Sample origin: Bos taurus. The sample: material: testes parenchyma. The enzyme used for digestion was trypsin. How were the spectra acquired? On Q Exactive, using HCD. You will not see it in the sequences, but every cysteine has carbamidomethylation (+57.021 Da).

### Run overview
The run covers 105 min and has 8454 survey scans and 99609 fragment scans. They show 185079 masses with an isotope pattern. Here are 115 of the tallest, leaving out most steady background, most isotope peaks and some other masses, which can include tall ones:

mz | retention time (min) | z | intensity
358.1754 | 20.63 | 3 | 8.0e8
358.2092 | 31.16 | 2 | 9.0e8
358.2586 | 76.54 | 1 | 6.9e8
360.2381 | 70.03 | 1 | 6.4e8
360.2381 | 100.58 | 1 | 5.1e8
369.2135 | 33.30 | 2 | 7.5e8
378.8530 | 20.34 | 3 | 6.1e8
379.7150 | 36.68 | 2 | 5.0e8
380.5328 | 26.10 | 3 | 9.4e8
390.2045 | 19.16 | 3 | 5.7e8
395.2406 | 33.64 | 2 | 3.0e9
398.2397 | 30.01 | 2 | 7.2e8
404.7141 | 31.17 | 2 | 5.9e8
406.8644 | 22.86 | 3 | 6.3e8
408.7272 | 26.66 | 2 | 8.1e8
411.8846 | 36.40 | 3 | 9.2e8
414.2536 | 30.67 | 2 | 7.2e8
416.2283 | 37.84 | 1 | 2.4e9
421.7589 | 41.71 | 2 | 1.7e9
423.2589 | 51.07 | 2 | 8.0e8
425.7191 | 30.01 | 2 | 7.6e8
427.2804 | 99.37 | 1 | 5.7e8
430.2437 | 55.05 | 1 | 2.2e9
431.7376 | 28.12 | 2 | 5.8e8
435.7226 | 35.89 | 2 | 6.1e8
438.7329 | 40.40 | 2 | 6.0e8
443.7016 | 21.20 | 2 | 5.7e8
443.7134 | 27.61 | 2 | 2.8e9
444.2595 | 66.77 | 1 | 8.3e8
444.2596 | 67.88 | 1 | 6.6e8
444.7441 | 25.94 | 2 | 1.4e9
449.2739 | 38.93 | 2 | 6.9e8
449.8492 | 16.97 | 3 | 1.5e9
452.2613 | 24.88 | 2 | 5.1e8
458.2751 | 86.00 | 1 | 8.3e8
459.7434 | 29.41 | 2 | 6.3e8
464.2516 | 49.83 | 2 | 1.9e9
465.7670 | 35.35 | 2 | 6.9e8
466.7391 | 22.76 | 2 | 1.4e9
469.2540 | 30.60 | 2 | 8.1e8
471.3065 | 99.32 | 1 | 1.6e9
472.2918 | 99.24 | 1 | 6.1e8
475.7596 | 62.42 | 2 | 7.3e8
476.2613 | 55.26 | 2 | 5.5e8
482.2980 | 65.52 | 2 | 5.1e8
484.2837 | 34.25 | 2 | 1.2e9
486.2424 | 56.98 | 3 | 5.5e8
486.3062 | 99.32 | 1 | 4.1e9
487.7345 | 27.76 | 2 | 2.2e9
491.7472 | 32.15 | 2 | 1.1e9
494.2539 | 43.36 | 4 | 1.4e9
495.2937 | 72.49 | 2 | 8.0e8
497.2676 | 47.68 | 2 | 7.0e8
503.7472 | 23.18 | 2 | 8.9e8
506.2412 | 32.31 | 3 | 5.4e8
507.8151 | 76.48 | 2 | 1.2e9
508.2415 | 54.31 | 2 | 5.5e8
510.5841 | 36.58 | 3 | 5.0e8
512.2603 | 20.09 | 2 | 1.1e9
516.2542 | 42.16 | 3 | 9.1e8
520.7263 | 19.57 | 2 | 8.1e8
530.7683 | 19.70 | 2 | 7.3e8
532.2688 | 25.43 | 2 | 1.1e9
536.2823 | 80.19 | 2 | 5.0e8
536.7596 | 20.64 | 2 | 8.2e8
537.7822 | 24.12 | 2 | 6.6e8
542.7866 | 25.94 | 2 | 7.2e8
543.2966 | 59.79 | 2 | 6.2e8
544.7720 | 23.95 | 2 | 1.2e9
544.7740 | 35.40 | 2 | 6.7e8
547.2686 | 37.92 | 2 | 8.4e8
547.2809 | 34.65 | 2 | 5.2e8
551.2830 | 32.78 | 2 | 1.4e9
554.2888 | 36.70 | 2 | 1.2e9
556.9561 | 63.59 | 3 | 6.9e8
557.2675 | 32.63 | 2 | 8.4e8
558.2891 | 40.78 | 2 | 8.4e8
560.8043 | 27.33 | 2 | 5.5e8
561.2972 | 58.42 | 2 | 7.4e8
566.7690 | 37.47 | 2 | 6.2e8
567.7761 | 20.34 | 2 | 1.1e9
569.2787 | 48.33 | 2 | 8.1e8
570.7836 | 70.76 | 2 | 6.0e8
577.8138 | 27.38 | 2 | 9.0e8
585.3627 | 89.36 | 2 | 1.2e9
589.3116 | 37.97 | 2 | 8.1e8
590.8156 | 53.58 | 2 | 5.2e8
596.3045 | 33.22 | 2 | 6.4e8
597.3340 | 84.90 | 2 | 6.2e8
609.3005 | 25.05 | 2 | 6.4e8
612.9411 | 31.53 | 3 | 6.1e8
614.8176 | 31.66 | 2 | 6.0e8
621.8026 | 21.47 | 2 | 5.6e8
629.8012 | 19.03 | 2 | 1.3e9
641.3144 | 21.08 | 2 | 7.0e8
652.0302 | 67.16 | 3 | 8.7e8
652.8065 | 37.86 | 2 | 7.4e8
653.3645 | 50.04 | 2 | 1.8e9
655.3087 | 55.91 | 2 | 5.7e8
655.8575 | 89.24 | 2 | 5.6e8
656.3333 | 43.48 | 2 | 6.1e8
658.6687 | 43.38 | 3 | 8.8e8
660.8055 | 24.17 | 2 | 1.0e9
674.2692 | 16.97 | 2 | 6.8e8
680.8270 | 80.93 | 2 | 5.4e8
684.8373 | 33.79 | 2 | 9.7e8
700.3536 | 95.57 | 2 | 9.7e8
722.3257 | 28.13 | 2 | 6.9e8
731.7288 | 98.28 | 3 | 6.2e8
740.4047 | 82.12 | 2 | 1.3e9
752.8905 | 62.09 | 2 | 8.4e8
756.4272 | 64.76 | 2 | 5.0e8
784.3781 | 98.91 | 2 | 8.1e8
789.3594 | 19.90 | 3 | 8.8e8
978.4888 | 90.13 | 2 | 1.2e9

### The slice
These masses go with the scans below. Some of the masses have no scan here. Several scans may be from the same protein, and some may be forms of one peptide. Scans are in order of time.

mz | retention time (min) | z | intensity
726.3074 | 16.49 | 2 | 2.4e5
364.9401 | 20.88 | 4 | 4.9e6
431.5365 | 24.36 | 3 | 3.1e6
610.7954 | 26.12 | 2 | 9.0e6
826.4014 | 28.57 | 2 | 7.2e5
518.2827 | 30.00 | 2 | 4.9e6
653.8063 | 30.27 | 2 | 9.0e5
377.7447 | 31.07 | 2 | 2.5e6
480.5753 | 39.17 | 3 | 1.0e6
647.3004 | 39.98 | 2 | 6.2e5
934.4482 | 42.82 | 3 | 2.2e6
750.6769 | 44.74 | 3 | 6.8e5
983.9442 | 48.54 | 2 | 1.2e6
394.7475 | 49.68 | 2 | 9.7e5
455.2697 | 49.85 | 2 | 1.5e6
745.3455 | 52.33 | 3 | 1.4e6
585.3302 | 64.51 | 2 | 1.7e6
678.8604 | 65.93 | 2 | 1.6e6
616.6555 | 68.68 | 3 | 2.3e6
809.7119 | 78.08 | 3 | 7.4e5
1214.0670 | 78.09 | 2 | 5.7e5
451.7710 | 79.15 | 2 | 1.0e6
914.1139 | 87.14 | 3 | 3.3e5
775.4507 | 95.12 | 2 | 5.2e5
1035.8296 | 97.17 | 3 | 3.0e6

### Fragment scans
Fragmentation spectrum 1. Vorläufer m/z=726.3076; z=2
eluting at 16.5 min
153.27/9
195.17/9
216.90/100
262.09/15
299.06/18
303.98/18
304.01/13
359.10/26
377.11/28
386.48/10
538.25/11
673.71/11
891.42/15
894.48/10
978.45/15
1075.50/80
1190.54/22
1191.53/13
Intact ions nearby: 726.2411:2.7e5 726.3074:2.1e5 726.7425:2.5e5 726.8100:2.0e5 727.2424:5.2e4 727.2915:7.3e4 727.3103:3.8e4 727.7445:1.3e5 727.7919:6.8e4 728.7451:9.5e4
Fragment assignments: b2 at 262.09 | b3-H2O at 359.10 | b3 at 377.11 | y10++ at 538.25 | y8 at 891.42 | y9 at 978.45 | y10 at 1075.50 | y11 at 1190.54
Interpretation: CTDPSTSEQSSPR (prob. 90%)

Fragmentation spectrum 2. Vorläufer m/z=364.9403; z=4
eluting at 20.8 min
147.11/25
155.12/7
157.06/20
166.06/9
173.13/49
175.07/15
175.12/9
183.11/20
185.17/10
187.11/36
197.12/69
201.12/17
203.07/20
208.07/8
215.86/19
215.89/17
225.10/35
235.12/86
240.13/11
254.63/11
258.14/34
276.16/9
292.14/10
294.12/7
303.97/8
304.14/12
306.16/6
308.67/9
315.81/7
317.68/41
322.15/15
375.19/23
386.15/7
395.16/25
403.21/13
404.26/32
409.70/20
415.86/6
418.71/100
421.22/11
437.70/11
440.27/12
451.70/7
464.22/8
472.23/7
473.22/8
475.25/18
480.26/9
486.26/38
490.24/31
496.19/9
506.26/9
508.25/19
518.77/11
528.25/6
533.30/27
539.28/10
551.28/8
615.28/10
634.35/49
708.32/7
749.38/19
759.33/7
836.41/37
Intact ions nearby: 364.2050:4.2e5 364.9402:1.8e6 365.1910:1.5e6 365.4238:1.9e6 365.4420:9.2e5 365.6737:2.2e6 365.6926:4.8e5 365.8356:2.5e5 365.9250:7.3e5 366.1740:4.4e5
Fragment assignments: y1 at 147.11 | int. SL-CO at 173.13 | int. SD-CO at 175.07 | int. SL-H2O at 183.11 | int. SV at 187.11 | int. SL at 201.12 | int. SD at 203.07 | int. HS at 225.10 | b2 at 235.12 | b5++ at 254.63 | b3-H2O at 304.14 | y5-H2O++ at 308.67 | y5++ at 317.68 | b3 at 322.15 | y6++ at 375.19 | b4-H2O at 403.21 | y3 at 404.26 | y7-H2O++ at 409.70 | y7++ at 418.71 | b4 at 421.22 | y8++ at 475.25 | a5 at 480.26 | b5-H2O at 490.24 | b5 at 508.25 | y9++ at 518.77 | y4 at 533.30 | y5 at 634.35 | y6 at 749.38 | y7 at 836.41
Interpretation: PHSVSLSDTETRK (prob. 99%)

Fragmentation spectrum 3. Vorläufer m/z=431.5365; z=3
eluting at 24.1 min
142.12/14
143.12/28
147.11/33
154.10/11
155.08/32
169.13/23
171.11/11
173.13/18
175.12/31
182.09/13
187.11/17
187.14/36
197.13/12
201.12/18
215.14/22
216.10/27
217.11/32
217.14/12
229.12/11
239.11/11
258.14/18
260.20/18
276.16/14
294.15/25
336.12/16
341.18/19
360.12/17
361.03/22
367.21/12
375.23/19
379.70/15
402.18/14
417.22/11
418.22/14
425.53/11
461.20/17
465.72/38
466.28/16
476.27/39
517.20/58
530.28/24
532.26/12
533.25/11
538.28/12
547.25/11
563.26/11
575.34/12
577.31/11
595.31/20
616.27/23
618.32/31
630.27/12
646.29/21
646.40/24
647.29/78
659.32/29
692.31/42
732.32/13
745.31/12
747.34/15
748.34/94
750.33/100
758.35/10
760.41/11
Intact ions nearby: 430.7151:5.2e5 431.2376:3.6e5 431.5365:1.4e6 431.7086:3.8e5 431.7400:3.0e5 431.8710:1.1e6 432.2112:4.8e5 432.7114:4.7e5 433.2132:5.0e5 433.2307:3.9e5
Fragment assignments: y1 at 147.11 | b2-H2O at 182.09 | y2 at 294.15 | int. YGD at 336.12 | y3-CH4SO at 367.21 | y6++ at 379.70 | b4-H2O at 402.18 | p-H2O+++ at 425.53 | y8++ at 465.72 | y4-CH4SO at 466.28 | b5-H2O at 517.20 | y4 at 530.28 | y9++ at 547.25 | b6-H2O at 616.27 | y5 at 659.32 | b7-H2O at 745.31
Interpretation: QAYGDVEVHM(+15.99)K (prob. 99%)

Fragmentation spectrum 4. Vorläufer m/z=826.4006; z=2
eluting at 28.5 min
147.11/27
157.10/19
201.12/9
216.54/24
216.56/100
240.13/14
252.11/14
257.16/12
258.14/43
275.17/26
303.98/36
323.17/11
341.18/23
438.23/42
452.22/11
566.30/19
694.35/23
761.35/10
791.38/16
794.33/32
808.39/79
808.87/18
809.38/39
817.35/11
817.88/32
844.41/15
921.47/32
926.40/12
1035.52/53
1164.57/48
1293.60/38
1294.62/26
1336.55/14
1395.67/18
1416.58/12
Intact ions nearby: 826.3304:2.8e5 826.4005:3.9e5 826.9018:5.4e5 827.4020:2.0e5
Fragment assignments: y1 at 147.11 | b2 at 157.10 | b3-H2O at 240.13 | y2-H2O at 257.16 | b3 at 258.14 | y2 at 275.17 | b4-H2O at 341.18 | y3 at 438.23 | y4 at 566.30 | y5 at 694.35 | y6-NH3 at 791.38 | y6 at 808.39 | p-NH3++ at 817.88 | b8 at 844.41 | y7 at 921.47 | y8 at 1035.52 | y9 at 1164.57 | y10 at 1293.60
Interpretation: VGTTEENLNQQYQK (prob. 99%)

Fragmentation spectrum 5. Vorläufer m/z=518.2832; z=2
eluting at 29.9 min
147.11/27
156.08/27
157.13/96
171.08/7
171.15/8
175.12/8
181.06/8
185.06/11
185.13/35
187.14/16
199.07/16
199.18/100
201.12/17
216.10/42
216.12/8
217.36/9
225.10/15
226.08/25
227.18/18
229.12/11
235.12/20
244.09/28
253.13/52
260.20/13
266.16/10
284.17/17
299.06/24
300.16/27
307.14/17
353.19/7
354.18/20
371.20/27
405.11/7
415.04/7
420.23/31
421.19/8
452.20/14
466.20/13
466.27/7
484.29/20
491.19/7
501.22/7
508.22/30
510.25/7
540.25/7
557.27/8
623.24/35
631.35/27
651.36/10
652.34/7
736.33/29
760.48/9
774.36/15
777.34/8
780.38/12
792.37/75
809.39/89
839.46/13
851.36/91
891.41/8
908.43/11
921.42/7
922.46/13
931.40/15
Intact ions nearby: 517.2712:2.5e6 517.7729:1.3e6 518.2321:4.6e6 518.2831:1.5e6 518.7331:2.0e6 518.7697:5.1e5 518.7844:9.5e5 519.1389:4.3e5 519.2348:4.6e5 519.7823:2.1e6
Fragment assignments: y1 at 156.08 | a2 at 199.18 | b2 at 227.18 | y2-H2O at 235.12 | y2 at 253.13 | y3 at 354.18 | y8 at 809.39
Interpretation: IIGGNQVTPH (prob. 99%)

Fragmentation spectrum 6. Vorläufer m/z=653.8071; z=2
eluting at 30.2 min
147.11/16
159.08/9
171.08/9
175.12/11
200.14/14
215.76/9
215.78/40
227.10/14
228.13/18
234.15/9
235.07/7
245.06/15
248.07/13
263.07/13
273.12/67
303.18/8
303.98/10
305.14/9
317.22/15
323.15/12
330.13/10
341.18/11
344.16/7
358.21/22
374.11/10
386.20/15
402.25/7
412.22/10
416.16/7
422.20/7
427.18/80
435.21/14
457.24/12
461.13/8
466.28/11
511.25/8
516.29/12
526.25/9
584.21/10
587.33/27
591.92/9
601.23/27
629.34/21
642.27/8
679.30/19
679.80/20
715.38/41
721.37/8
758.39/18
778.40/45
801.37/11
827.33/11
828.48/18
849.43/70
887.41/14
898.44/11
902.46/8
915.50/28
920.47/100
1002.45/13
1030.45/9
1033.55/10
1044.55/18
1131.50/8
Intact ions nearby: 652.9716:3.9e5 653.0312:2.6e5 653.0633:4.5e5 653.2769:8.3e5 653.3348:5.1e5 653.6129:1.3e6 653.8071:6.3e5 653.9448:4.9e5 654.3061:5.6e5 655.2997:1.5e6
Fragment assignments: y1 at 175.12 | a2 at 235.07 | b2-H2O at 245.06 | b2 at 263.07 | b3-H2O at 374.11 | y7 at 915.50 | y8 at 1044.55
Interpretation: M(+15.99)DEEPERTKR (prob. 90%)
Looks chimeric with: ANHYDPEEDEEYYRK (3+, m/z 653.28): y1 at 147.11 | b3 at 323.15 | y3 at 466.28 | y4 at 629.34 | y5 at 758.39 | b7 at 827.33 | y7 at 1002.45 | y8 at 1131.50

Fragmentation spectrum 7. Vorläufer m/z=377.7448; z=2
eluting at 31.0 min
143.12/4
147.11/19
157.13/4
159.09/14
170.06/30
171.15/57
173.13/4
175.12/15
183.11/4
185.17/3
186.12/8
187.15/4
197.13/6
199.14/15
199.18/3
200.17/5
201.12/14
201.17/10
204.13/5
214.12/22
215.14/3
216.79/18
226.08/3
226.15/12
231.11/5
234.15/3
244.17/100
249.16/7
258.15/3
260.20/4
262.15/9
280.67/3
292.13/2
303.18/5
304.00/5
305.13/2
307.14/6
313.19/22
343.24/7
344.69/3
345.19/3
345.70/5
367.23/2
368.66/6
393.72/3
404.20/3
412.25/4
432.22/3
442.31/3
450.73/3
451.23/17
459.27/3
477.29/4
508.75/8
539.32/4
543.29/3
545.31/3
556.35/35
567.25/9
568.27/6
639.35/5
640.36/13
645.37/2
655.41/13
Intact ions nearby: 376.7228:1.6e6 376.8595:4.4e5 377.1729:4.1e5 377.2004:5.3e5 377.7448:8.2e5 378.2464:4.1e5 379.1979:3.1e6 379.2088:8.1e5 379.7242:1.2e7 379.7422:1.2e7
Fragment assignments: y1 at 147.11 | a2 at 171.15 | int. VN-CO at 186.12 | int. VP at 197.13 | b2 at 199.14 | int. VN at 214.12 | y2-H2O at 226.15 | y2 at 244.17 | b3 at 313.19 | y3 at 343.24 | b4 at 412.25 | y4 at 442.31 | y5-NH3 at 539.32 | y5 at 556.35 | y6 at 655.41
Interpretation: VVNVVPK (prob. 99%)

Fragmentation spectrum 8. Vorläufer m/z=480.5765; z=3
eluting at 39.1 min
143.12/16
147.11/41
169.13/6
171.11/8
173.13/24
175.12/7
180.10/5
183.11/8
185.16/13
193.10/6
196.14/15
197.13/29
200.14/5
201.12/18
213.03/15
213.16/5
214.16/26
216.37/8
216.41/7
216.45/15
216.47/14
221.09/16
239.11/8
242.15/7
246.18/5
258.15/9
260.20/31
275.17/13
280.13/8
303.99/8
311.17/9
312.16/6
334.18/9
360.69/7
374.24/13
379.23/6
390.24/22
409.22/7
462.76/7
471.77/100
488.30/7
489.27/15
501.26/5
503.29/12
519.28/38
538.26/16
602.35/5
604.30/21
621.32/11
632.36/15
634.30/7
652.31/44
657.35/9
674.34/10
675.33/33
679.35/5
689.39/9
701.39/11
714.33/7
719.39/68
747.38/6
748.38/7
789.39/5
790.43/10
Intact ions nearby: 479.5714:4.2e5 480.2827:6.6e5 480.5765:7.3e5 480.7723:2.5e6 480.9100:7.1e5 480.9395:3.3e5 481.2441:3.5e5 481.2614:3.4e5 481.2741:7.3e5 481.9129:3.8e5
Fragment assignments: y1 at 147.11 | b2 at 239.11 | y2 at 260.20 | y4 at 374.24 | b4 at 409.22 | y5 at 489.27 | b5 at 538.26 | y6 at 604.30 | b6-H2O at 634.30 | b6 at 652.31 | y7 at 675.33 | b7-H2O at 747.38
Interpretation: HTLGENIADN(+0.98)GGLK (prob. 99%)

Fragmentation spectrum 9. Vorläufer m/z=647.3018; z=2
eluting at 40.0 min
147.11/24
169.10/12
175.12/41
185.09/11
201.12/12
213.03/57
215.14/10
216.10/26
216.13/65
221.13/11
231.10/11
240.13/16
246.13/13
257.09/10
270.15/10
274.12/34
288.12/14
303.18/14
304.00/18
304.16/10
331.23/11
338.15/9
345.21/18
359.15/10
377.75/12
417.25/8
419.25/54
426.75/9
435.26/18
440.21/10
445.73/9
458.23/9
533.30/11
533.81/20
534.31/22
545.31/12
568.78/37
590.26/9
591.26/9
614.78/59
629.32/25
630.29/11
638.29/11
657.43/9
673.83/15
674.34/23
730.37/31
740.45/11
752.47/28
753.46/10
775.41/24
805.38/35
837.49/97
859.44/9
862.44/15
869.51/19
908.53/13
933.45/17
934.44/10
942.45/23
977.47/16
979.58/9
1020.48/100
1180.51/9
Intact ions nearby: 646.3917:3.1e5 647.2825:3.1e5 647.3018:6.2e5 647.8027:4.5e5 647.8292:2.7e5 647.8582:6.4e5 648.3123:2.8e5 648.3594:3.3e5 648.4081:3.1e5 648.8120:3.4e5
Fragment assignments: y1 at 175.12 | a2 at 246.13 | b2 at 274.12 | y2 at 304.16 | y3 at 417.25 | y7-H2O++ at 458.23 | y4 at 545.31 | p-H2O++ at 638.29 | y5 at 674.34 | y6 at 805.38 | y7 at 933.45 | y8 at 1020.48 | y9 at 1180.51
Interpretation: LCSQMEQLER (prob. 99%)

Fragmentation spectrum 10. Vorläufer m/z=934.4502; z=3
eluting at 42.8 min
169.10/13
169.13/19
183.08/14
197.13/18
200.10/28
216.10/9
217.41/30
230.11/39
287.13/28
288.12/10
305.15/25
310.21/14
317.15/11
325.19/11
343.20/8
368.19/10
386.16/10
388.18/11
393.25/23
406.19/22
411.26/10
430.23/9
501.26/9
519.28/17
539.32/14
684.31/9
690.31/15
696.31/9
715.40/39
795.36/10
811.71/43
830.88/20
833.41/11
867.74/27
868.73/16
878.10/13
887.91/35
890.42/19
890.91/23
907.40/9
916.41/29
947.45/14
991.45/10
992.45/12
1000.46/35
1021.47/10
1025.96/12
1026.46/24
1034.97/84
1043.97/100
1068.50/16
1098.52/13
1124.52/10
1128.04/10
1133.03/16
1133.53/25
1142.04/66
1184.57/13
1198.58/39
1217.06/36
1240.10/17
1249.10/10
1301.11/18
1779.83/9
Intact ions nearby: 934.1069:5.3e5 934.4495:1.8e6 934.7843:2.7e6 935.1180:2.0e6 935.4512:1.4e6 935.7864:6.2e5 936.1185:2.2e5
Fragment assignments: int. PA at 169.10 | int. PV-CO at 169.13 | b2-H2O at 183.08 | int. PV at 197.13 | int. QS at 216.10 | a3 at 230.11 | y3-H2O at 287.13 | y3-NH3 at 288.12 | y3 at 305.15 | int. PVL at 310.21 | int. TQS at 317.15 | int. LTQ-H2O at 325.19 | int. LTQ at 343.20 | b5 at 386.16 | y4-H2O at 388.18 | y4 at 406.19 | int. PVLT at 411.26 | int. LTQS at 430.23 | y5-H2O at 501.26 | y5 at 519.28 | int. PVLTQ at 539.32 | y7 at 715.40 | b17++ at 795.36 | b18++ at 830.88 | b19++ at 887.91 | b20-H2O++ at 907.40 | b20++ at 916.41 | b22-H2O++ at 991.45 | b22++ at 1000.46 | b23-H2O++ at 1034.97 | b23++ at 1043.97 | b12 at 1098.52 | b25-H2O++ at 1133.03 | b25-NH3++ at 1133.53 | b25++ at 1142.04 | b26++ at 1198.58 | b27-H2O++ at 1240.10 | b27++ at 1249.10 | y28++ at 1301.11
Interpretation: EAGGAKPTEGAEGPEHAANGPASPVLTQSA (prob. 90%)

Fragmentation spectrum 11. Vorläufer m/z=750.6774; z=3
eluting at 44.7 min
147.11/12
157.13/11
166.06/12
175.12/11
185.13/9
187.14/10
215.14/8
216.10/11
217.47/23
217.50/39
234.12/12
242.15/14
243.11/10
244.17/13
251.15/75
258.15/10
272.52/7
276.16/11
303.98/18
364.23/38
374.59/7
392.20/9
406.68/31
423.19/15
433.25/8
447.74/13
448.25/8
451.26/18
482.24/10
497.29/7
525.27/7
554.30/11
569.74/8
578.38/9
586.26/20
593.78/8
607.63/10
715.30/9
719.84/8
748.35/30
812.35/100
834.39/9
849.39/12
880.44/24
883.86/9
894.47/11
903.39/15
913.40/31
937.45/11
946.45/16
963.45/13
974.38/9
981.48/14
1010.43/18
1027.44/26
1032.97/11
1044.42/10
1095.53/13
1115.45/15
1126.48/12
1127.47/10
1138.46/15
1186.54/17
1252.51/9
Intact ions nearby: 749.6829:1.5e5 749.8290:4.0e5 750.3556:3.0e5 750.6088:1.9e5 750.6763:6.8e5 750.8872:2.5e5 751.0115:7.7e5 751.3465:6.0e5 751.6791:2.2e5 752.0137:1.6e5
Fragment assignments: y1 at 147.11 | int. TN at 216.10 | int. NQ at 243.11 | b2 at 251.15 | y2-H2O at 258.15 | y2 at 276.16 | b3 at 364.23 | y6++ at 406.68 | y3 at 423.19 | b4-H2O at 433.25 | b4 at 451.26 | b9-H2O++ at 482.24 | y9-NH3++ at 569.74 | y4 at 586.26 | y5 at 715.30 | b13++ at 719.84 | y6-CH4SO at 748.35 | y6 at 812.35 | b8 at 880.44 | y7 at 913.40 | b9 at 981.48 | y8 at 1027.44 | b10 at 1095.53 | y10-NH3 at 1252.51
Interpretation: LHISPSNMTNQNTPEYM(+15.99)EK (prob. 99%)

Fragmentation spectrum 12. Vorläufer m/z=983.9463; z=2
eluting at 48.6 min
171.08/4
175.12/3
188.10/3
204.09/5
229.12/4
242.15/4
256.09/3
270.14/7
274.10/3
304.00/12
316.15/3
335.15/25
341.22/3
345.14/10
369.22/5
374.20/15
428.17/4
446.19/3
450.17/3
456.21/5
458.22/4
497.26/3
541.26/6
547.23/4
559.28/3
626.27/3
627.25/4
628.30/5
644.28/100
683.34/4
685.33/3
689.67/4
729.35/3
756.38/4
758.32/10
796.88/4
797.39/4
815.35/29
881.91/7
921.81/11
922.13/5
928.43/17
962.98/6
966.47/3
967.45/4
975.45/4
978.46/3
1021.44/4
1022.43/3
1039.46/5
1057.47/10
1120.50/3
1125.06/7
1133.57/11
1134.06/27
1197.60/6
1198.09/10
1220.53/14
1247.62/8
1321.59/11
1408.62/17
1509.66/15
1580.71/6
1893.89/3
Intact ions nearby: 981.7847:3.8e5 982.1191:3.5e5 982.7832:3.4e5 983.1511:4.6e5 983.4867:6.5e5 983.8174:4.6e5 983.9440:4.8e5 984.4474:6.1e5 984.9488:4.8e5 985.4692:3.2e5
Fragment assignments: y1 at 175.12 | b2 at 229.12 | b3 at 316.15 | y2 at 335.15 | int. DSAA at 345.14 | y3 at 450.17 | b5 at 458.22 | b6-H2O at 541.26 | y4 at 547.23 | b6 at 559.28 | y5-H2O at 626.27 | y5-NH3 at 627.25 | b7-H2O at 628.30 | y5 at 644.28 | b8-H2O at 729.35 | y6 at 758.32 | y7 at 815.35 | y8 at 928.43 | p-NH3++ at 975.45 | b10-H2O at 1021.44 | b10 at 1039.46 | y9 at 1057.47 | y10 at 1220.53 | y11 at 1321.59 | y12 at 1408.62 | y13 at 1509.66 | y14 at 1580.71
Interpretation: IDSAATSTYELGNPPDCR (prob. 99%)

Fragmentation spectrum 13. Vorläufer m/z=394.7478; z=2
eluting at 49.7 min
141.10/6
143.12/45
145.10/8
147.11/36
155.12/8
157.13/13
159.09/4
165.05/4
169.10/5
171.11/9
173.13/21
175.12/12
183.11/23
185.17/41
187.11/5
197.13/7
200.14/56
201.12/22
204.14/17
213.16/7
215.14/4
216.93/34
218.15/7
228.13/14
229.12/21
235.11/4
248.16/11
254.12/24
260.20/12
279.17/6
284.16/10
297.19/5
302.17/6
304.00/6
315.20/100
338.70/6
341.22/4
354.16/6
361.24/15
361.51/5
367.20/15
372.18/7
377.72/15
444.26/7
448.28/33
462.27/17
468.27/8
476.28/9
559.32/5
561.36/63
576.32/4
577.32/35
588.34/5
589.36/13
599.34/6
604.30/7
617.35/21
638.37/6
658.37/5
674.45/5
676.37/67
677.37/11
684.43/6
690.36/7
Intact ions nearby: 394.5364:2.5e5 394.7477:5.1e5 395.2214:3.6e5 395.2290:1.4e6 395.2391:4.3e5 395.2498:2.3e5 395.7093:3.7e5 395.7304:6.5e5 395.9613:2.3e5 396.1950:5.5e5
Fragment assignments: y1 at 147.11 | a2 at 200.14 | b2 at 228.13 | y2 at 260.20 | int. IST-H2O at 284.16 | int. IST at 302.17 | b3 at 341.22 | y3 at 361.24 | y4 at 448.28 | y5 at 561.36
Interpretation: NLISTLK (prob. 80%); alternatively NIISTLK (prob. 15%)

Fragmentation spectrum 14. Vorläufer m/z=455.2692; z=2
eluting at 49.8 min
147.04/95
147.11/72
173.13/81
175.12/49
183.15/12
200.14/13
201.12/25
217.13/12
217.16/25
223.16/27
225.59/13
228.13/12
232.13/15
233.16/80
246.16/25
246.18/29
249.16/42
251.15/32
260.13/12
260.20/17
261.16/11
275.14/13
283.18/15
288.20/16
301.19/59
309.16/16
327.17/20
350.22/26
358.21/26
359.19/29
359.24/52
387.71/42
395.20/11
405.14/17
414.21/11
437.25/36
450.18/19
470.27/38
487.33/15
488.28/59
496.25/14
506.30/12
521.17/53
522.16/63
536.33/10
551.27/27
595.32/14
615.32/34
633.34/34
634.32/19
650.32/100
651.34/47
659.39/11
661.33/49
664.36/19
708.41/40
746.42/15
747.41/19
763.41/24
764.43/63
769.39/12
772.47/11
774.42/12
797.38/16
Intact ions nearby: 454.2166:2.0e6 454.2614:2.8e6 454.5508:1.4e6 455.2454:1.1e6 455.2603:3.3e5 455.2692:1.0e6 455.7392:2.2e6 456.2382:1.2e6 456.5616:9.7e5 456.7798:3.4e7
Fragment assignments: y1 at 147.11 | a2 at 223.16 | y2 at 246.18 | b2 at 251.15 | b4 at 551.27 | y5 at 659.39 | b5 at 664.36 | y6 at 772.47
Interpretation: HLNWIVK (prob. 90%)

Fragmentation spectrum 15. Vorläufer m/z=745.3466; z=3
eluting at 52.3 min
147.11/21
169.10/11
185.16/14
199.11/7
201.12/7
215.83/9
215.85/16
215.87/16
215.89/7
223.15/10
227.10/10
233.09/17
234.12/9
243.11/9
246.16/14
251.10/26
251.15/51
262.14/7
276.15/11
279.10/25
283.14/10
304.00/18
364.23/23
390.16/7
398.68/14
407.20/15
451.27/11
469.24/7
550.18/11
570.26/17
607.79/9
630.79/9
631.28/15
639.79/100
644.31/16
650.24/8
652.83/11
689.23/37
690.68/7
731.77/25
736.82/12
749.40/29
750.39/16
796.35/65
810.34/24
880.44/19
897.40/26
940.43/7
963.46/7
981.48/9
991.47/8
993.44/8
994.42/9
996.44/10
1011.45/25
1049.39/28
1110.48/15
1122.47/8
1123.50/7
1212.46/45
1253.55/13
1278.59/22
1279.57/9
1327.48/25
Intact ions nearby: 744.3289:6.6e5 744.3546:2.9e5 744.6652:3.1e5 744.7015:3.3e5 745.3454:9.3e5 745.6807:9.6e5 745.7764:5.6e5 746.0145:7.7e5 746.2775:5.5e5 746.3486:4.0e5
Against scan 11, the neutral mass is about 15.99 Da lighter. Recurring here: that scan's b2, b3, b4, b8, b9, y1 and y2. Shifted by that mass, divided by the ion's charge: scan 11's y3 to 407.20, y4 to 570.26, y6 to 796.35, y6++ to 398.68, y7 to 897.40.
Fragment assignments: y1 at 147.11 | a2 at 223.15 | b2 at 251.15 | y2 at 276.15 | b3 at 364.23 | y3-NH3 at 390.16 | y6++ at 398.68 | y3 at 407.20 | b4 at 451.27 | y4 at 570.26 | int. PEYME at 650.24 | b7 at 749.40 | y6 at 796.35 | b8 at 880.44 | y7 at 897.40 | b9-H2O at 963.46 | b9 at 981.48 | y8-H2O at 993.44 | y8-NH3 at 994.42 | y8 at 1011.45 | y9-NH3 at 1122.47 | y10 at 1253.55
Interpretation: LHISPSNMTNQNTPEYMEK (prob. 99%)

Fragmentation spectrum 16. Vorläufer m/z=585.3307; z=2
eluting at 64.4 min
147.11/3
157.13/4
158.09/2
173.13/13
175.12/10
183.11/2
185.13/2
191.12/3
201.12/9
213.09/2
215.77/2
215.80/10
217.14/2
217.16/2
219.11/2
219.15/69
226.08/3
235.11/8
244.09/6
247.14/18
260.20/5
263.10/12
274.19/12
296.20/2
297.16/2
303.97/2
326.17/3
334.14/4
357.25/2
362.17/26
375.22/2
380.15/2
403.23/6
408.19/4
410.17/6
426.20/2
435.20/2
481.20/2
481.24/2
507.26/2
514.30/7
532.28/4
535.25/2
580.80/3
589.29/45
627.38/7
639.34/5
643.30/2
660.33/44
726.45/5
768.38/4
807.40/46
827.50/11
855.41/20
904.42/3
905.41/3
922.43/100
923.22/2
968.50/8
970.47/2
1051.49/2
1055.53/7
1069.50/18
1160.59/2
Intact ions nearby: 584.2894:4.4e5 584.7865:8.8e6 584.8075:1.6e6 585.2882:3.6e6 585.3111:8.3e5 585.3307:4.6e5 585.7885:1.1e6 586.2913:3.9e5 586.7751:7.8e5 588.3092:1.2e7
Fragment assignments: y1-NH3 at 158.09 | y1 at 175.12 | b2-H2O at 226.08 | b2 at 244.09 | b4-H2O at 426.20 | y4 at 514.30 | y5 at 627.38 | b6-NH3 at 639.34 | y6 at 726.45 | y7 at 827.50
Interpretation: ENVTVLPLER (prob. 90%)
Looks chimeric with: LSISETYDLK (2+, m/z 584.81): y1 at 147.11 | b2 at 201.12 | y2 at 260.20 | y3 at 375.22 | y6 at 768.38 | y7 at 855.41 | y8 at 968.50 | y9 at 1055.53

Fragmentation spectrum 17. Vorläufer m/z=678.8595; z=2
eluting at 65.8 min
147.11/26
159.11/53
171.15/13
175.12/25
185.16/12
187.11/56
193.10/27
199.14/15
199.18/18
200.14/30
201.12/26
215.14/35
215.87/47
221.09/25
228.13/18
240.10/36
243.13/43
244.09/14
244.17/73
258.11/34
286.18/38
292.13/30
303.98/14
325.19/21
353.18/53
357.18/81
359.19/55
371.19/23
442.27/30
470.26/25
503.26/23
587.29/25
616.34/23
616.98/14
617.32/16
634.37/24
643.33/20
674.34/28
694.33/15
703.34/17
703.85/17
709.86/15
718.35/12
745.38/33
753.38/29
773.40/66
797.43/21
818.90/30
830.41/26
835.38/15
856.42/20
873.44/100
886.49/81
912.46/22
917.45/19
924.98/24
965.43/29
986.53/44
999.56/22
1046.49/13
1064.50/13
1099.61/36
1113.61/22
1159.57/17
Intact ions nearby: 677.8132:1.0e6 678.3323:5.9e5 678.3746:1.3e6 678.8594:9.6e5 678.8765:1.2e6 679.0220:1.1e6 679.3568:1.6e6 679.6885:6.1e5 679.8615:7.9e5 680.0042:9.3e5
Fragment assignments: y1 at 175.12 | b2-H2O at 240.10 | b2 at 258.11 | b3-H2O at 353.18 | b3 at 371.19 | y4 at 503.26 | y5 at 616.34 | y6 at 745.38 | y7-NH3 at 856.42 | y7 at 873.44 | y8 at 986.53 | y9 at 1099.61
Interpretation: EQLIQELQEAR (prob. 99%)
Looks chimeric with: LENIIVTDVDPK (2+, m/z 678.37): y1 at 147.11 | b2 at 243.13 | y2 at 244.17 | b3 at 357.18 | y3 at 359.19 | b4 at 470.26 | y6 at 674.34 | y7 at 773.40 | y8 at 886.49 | y10 at 1113.61

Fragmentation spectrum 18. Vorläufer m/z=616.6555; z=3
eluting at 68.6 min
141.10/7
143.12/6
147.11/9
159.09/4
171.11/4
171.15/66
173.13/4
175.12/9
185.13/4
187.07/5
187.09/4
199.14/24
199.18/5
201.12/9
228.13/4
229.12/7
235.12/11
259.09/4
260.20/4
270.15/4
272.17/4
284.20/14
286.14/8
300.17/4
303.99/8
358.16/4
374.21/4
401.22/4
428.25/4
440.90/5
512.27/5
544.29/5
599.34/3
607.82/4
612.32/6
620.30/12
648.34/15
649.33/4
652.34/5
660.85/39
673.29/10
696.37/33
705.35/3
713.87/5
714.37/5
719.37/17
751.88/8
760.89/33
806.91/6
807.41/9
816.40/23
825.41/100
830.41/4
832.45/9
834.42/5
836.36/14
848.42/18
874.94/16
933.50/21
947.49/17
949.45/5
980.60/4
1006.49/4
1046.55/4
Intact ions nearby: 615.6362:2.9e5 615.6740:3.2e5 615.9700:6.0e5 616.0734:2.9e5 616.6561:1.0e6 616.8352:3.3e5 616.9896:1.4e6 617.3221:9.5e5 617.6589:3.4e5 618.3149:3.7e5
Fragment assignments: a2 at 171.15 | int. SI-CO at 173.13 | y1 at 175.12 | b2 at 199.14 | int. SI at 201.12 | int. VE at 229.12 | int. EE at 259.09 | int. VEE at 358.16 | y8++ at 512.27 | y4-NH3 at 544.29 | y10++ at 612.32 | y5 at 648.34 | y11-NH3++ at 652.34 | y11++ at 660.85 | y12++ at 696.37 | y13-H2O++ at 751.88 | y13++ at 760.89 | y14-H2O++ at 816.40 | y14++ at 825.41 | y15++ at 874.94 | y8-NH3 at 1006.49
Interpretation: VVEEAPSIFLDSETRR (prob. 99%)
Looks chimeric with: ADVVESWIGEK (2+, m/z 616.81): y1 at 147.11 | b2 at 187.07 | b3 at 286.14 | y6 at 719.37 | y7 at 848.42 | y8 at 947.49 | y9 at 1046.55

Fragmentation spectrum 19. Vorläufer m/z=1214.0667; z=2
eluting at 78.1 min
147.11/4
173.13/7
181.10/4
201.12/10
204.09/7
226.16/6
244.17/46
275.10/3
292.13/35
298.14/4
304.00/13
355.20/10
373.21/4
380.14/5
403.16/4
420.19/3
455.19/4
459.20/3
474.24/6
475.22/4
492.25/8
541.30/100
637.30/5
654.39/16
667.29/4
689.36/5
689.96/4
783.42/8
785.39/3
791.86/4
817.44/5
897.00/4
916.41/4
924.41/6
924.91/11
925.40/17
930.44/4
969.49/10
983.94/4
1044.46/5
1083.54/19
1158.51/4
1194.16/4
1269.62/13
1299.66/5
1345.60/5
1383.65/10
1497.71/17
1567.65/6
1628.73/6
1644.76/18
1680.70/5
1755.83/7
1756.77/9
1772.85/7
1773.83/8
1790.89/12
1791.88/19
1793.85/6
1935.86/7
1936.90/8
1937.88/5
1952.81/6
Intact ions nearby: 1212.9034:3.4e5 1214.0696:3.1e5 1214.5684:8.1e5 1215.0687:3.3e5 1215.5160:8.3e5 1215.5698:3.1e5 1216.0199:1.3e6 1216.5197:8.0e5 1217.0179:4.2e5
Fragment assignments: y1 at 147.11 | a2 at 173.13 | b2 at 201.12 | y2-H2O at 226.16 | y2 at 244.17 | int. YQ at 292.13 | int. PAE at 298.14 | y3-H2O at 355.20 | y3 at 373.21 | int. QYQ at 420.19 | int. YQY at 455.19 | b4-H2O at 474.24 | b4-NH3 at 475.22 | b4 at 492.25 | y5 at 541.30 | b5-H2O at 637.30 | y6 at 654.39 | y7 at 783.42 | b7 at 930.44 | y9 at 969.49 | b8 at 1044.46 | y10 at 1083.54 | b9 at 1158.51 | y11 at 1269.62 | y12 at 1383.65 | y13 at 1497.71 | y14 at 1644.76 | y15-NH3 at 1755.83 | y15 at 1772.85 | y16 at 1935.86
Interpretation: TVYQYQFNNWNGEELPAEPK (prob. 99%)

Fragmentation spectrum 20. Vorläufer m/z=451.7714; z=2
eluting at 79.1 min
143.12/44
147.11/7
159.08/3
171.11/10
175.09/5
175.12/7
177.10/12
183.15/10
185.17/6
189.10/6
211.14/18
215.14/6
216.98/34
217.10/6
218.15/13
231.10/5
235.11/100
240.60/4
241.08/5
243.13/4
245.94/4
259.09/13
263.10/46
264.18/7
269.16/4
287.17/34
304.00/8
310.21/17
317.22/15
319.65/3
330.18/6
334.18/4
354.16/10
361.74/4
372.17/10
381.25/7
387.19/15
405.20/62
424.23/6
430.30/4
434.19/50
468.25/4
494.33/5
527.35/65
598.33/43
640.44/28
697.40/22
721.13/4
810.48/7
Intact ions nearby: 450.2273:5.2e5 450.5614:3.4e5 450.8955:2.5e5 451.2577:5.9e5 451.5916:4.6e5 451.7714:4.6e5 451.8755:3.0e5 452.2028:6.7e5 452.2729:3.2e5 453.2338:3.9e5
Fragment assignments: y1 at 147.11 | y2 at 218.15 | a2 at 235.11 | b2 at 263.10 | y5++ at 264.18 | int. PLV at 310.21 | y3 at 317.22 | int. PLVA at 381.25 | y4 at 430.30 | y5 at 527.35 | y6 at 640.44
Interpretation: DFLPLVAK (prob. 99%)

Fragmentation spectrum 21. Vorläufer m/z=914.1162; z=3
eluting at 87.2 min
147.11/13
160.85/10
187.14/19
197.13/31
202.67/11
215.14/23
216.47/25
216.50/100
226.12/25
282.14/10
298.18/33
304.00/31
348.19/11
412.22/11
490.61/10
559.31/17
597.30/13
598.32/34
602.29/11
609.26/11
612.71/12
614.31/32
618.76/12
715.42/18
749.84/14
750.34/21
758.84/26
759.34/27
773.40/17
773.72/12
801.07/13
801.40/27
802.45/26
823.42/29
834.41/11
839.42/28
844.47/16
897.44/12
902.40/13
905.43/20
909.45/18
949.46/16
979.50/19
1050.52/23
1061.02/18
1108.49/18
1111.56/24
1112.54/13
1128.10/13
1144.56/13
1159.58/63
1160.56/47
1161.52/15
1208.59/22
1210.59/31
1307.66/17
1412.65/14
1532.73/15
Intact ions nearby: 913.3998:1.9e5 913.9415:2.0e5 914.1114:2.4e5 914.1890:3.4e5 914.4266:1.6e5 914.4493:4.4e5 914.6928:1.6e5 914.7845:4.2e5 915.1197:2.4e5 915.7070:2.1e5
Fragment assignments: no ion series assigned
Interpretation: no confident match

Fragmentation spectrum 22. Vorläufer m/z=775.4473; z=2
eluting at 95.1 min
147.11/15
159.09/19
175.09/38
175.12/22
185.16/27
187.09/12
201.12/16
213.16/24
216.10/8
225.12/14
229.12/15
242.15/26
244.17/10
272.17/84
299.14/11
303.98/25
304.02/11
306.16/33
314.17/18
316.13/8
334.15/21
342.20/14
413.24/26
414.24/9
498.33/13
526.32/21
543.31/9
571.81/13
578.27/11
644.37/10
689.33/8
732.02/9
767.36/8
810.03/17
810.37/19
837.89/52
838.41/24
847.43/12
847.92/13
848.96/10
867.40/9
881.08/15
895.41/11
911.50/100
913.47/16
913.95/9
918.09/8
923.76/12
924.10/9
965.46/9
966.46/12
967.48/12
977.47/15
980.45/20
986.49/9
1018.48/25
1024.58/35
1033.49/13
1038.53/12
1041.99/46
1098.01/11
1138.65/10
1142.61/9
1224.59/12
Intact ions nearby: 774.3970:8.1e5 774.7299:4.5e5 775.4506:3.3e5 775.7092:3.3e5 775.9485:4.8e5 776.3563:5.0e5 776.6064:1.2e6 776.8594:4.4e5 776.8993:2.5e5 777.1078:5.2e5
Fragment assignments: y1 at 175.12 | a2 at 185.16 | b2 at 213.16 | y2 at 272.17 | int. LEA at 314.17 | b3 at 342.20 | b4 at 413.24 | a5 at 498.33 | b5 at 526.32 | y8 at 911.50 | y9 at 1024.58
Interpretation: VLEAILPLVQSDPR (prob. 90%)

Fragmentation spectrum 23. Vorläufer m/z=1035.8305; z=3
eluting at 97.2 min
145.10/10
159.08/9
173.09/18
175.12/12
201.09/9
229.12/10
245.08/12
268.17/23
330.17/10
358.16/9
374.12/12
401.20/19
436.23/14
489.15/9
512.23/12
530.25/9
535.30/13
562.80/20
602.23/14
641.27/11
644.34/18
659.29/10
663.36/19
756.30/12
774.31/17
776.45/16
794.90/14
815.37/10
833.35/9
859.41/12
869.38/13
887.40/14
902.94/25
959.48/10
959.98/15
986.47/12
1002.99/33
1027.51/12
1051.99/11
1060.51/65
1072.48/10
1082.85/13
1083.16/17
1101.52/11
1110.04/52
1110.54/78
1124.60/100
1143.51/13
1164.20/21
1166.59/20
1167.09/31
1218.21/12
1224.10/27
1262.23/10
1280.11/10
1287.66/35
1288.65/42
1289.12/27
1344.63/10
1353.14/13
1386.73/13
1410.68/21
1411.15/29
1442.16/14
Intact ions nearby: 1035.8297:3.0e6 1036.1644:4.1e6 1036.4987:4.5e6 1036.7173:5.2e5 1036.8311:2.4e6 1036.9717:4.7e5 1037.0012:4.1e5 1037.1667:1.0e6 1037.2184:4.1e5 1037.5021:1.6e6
Fragment assignments: a2 at 145.10 | b2 at 173.09 | y1 at 175.12 | int. LD at 229.12 | int. DE at 245.08 | b3-H2O at 268.17 | int. TLD at 330.17 | int. LDE at 358.16 | int. DEE at 374.12 | b4 at 401.20 | y3 at 436.23 | int. DEED at 489.15 | b5-H2O at 512.23 | b5 at 530.25 | y4 at 535.30 | y9++ at 562.80 | b6-H2O at 641.27 | y10++ at 644.34 | b6 at 659.29 | y5 at 663.36 | b7-H2O at 756.30 | b7 at 774.31 | y6 at 776.45 | y13++ at 794.90 | y14++ at 859.41 | b8-H2O at 869.38 | b8 at 887.40 | y15++ at 902.94 | y16++ at 959.48 | y16++ isotope at 959.98 | b9 at 986.47 | y17++ at 1002.99 | y18-NH3++ at 1051.99 | y18++ at 1060.51 | y19-NH3++ at 1101.52 | y19++ at 1110.04 | y19++ isotope at 1110.54 | y9 at 1124.60 | y20++ at 1166.59 | y21++ at 1224.10 | y22-NH3++ at 1280.11 | y10 at 1287.66 | y23-NH3++ at 1344.63 | y23++ at 1353.14 | y11 at 1386.73
Interpretation: ATLDEEDLVDSLSESDVYPNHLQVNFR (prob. 99%)

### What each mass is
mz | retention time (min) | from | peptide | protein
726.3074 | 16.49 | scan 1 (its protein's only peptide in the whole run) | CTDPSTSEQSSPR | ZNF185 (rests on one peptide)
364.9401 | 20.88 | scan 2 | PHSVSLSDTETRK | VAPA
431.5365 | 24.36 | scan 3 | QAYGDVEVHM(+15.99)K | PTPRC
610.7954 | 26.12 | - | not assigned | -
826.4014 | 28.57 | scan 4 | VGTTEENLNQQYQK | DST
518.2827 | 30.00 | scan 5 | IIGGNQVTPH | GZMA
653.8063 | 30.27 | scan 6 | M(+15.99)DEEPERTKR | GTF2H2
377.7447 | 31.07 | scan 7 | VVNVVPK | PPHLN1
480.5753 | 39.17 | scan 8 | HTLGENIADN(+0.98)GGLK | ECE1
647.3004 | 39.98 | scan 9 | LCSQMEQLER | GRIPAP1
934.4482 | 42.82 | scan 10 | EAGGAKPTEGAEGPEHAANGPASPVLTQSA | PTPRC
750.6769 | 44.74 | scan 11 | LHISPSNMTNQNTPEYM(+15.99)EK | HDAC2
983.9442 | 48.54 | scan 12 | IDSAATSTYELGNPPDCR | ACP1
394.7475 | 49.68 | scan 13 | NLISTLK (I or L uncertain) | DST
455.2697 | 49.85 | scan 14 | HLNWIVK | GZMA
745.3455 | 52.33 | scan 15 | LHISPSNMTNQNTPEYMEK | HDAC2
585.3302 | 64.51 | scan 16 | ENVTVLPLER | DPYD
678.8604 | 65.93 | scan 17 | EQLIQELQEAR | GRIPAP1
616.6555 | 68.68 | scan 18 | VVEEAPSIFLDSETRR | PCCA
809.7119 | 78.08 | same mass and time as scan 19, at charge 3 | TVYQYQFNNWNGEELPAEPK | PTPRC
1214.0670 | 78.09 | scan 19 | TVYQYQFNNWNGEELPAEPK | PTPRC
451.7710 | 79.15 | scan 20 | DFLPLVAK | DPYD
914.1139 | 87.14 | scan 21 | not assigned | -
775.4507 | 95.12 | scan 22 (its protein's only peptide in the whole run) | VLEAILPLVQSDPR | RAPGEF1 (rests on one peptide)
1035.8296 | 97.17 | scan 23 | ATLDEEDLVDSLSESDVYPNHLQVNFR | ECE1

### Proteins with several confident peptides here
- Scans 3, 10 and 19: 3 peptides of Receptor-type tyrosine-protein phosphatase C (PTPRC, A0AAA9S9Q3). These scans cover residues 1110-1120, 1145-1164 and 1305-1334 of its 1334 residues.
- Scans 4 and 13: 2 peptides of Dystonin (DST, A0AAA9SCC2). These scans cover residues 1306-1312 and 3915-3928 of its 7665 residues.
- Scans 5 and 14: 2 peptides of GZMA protein (GZMA, A5PK33). These scans cover residues 28-37 and 247-253 of its 259 residues.
- Scans 8 and 23: 2 peptides of Endothelin-converting enzyme 1 (ECE1, P42891). These scans cover residues 8-34 and 647-660 of its 754 residues.
- Scans 9 and 17: 2 peptides of GRIP1 associated protein 1 (GRIPAP1, E1BPP9). These scans cover residues 94-103 and 404-414 of its 832 residues.
- Scans 16 and 20: 2 peptides of Dihydropyrimidine dehydrogenase [NADP(+)] (DPYD, Q28007). These scans cover residues 308-315 and 900-909 of its 1025 residues.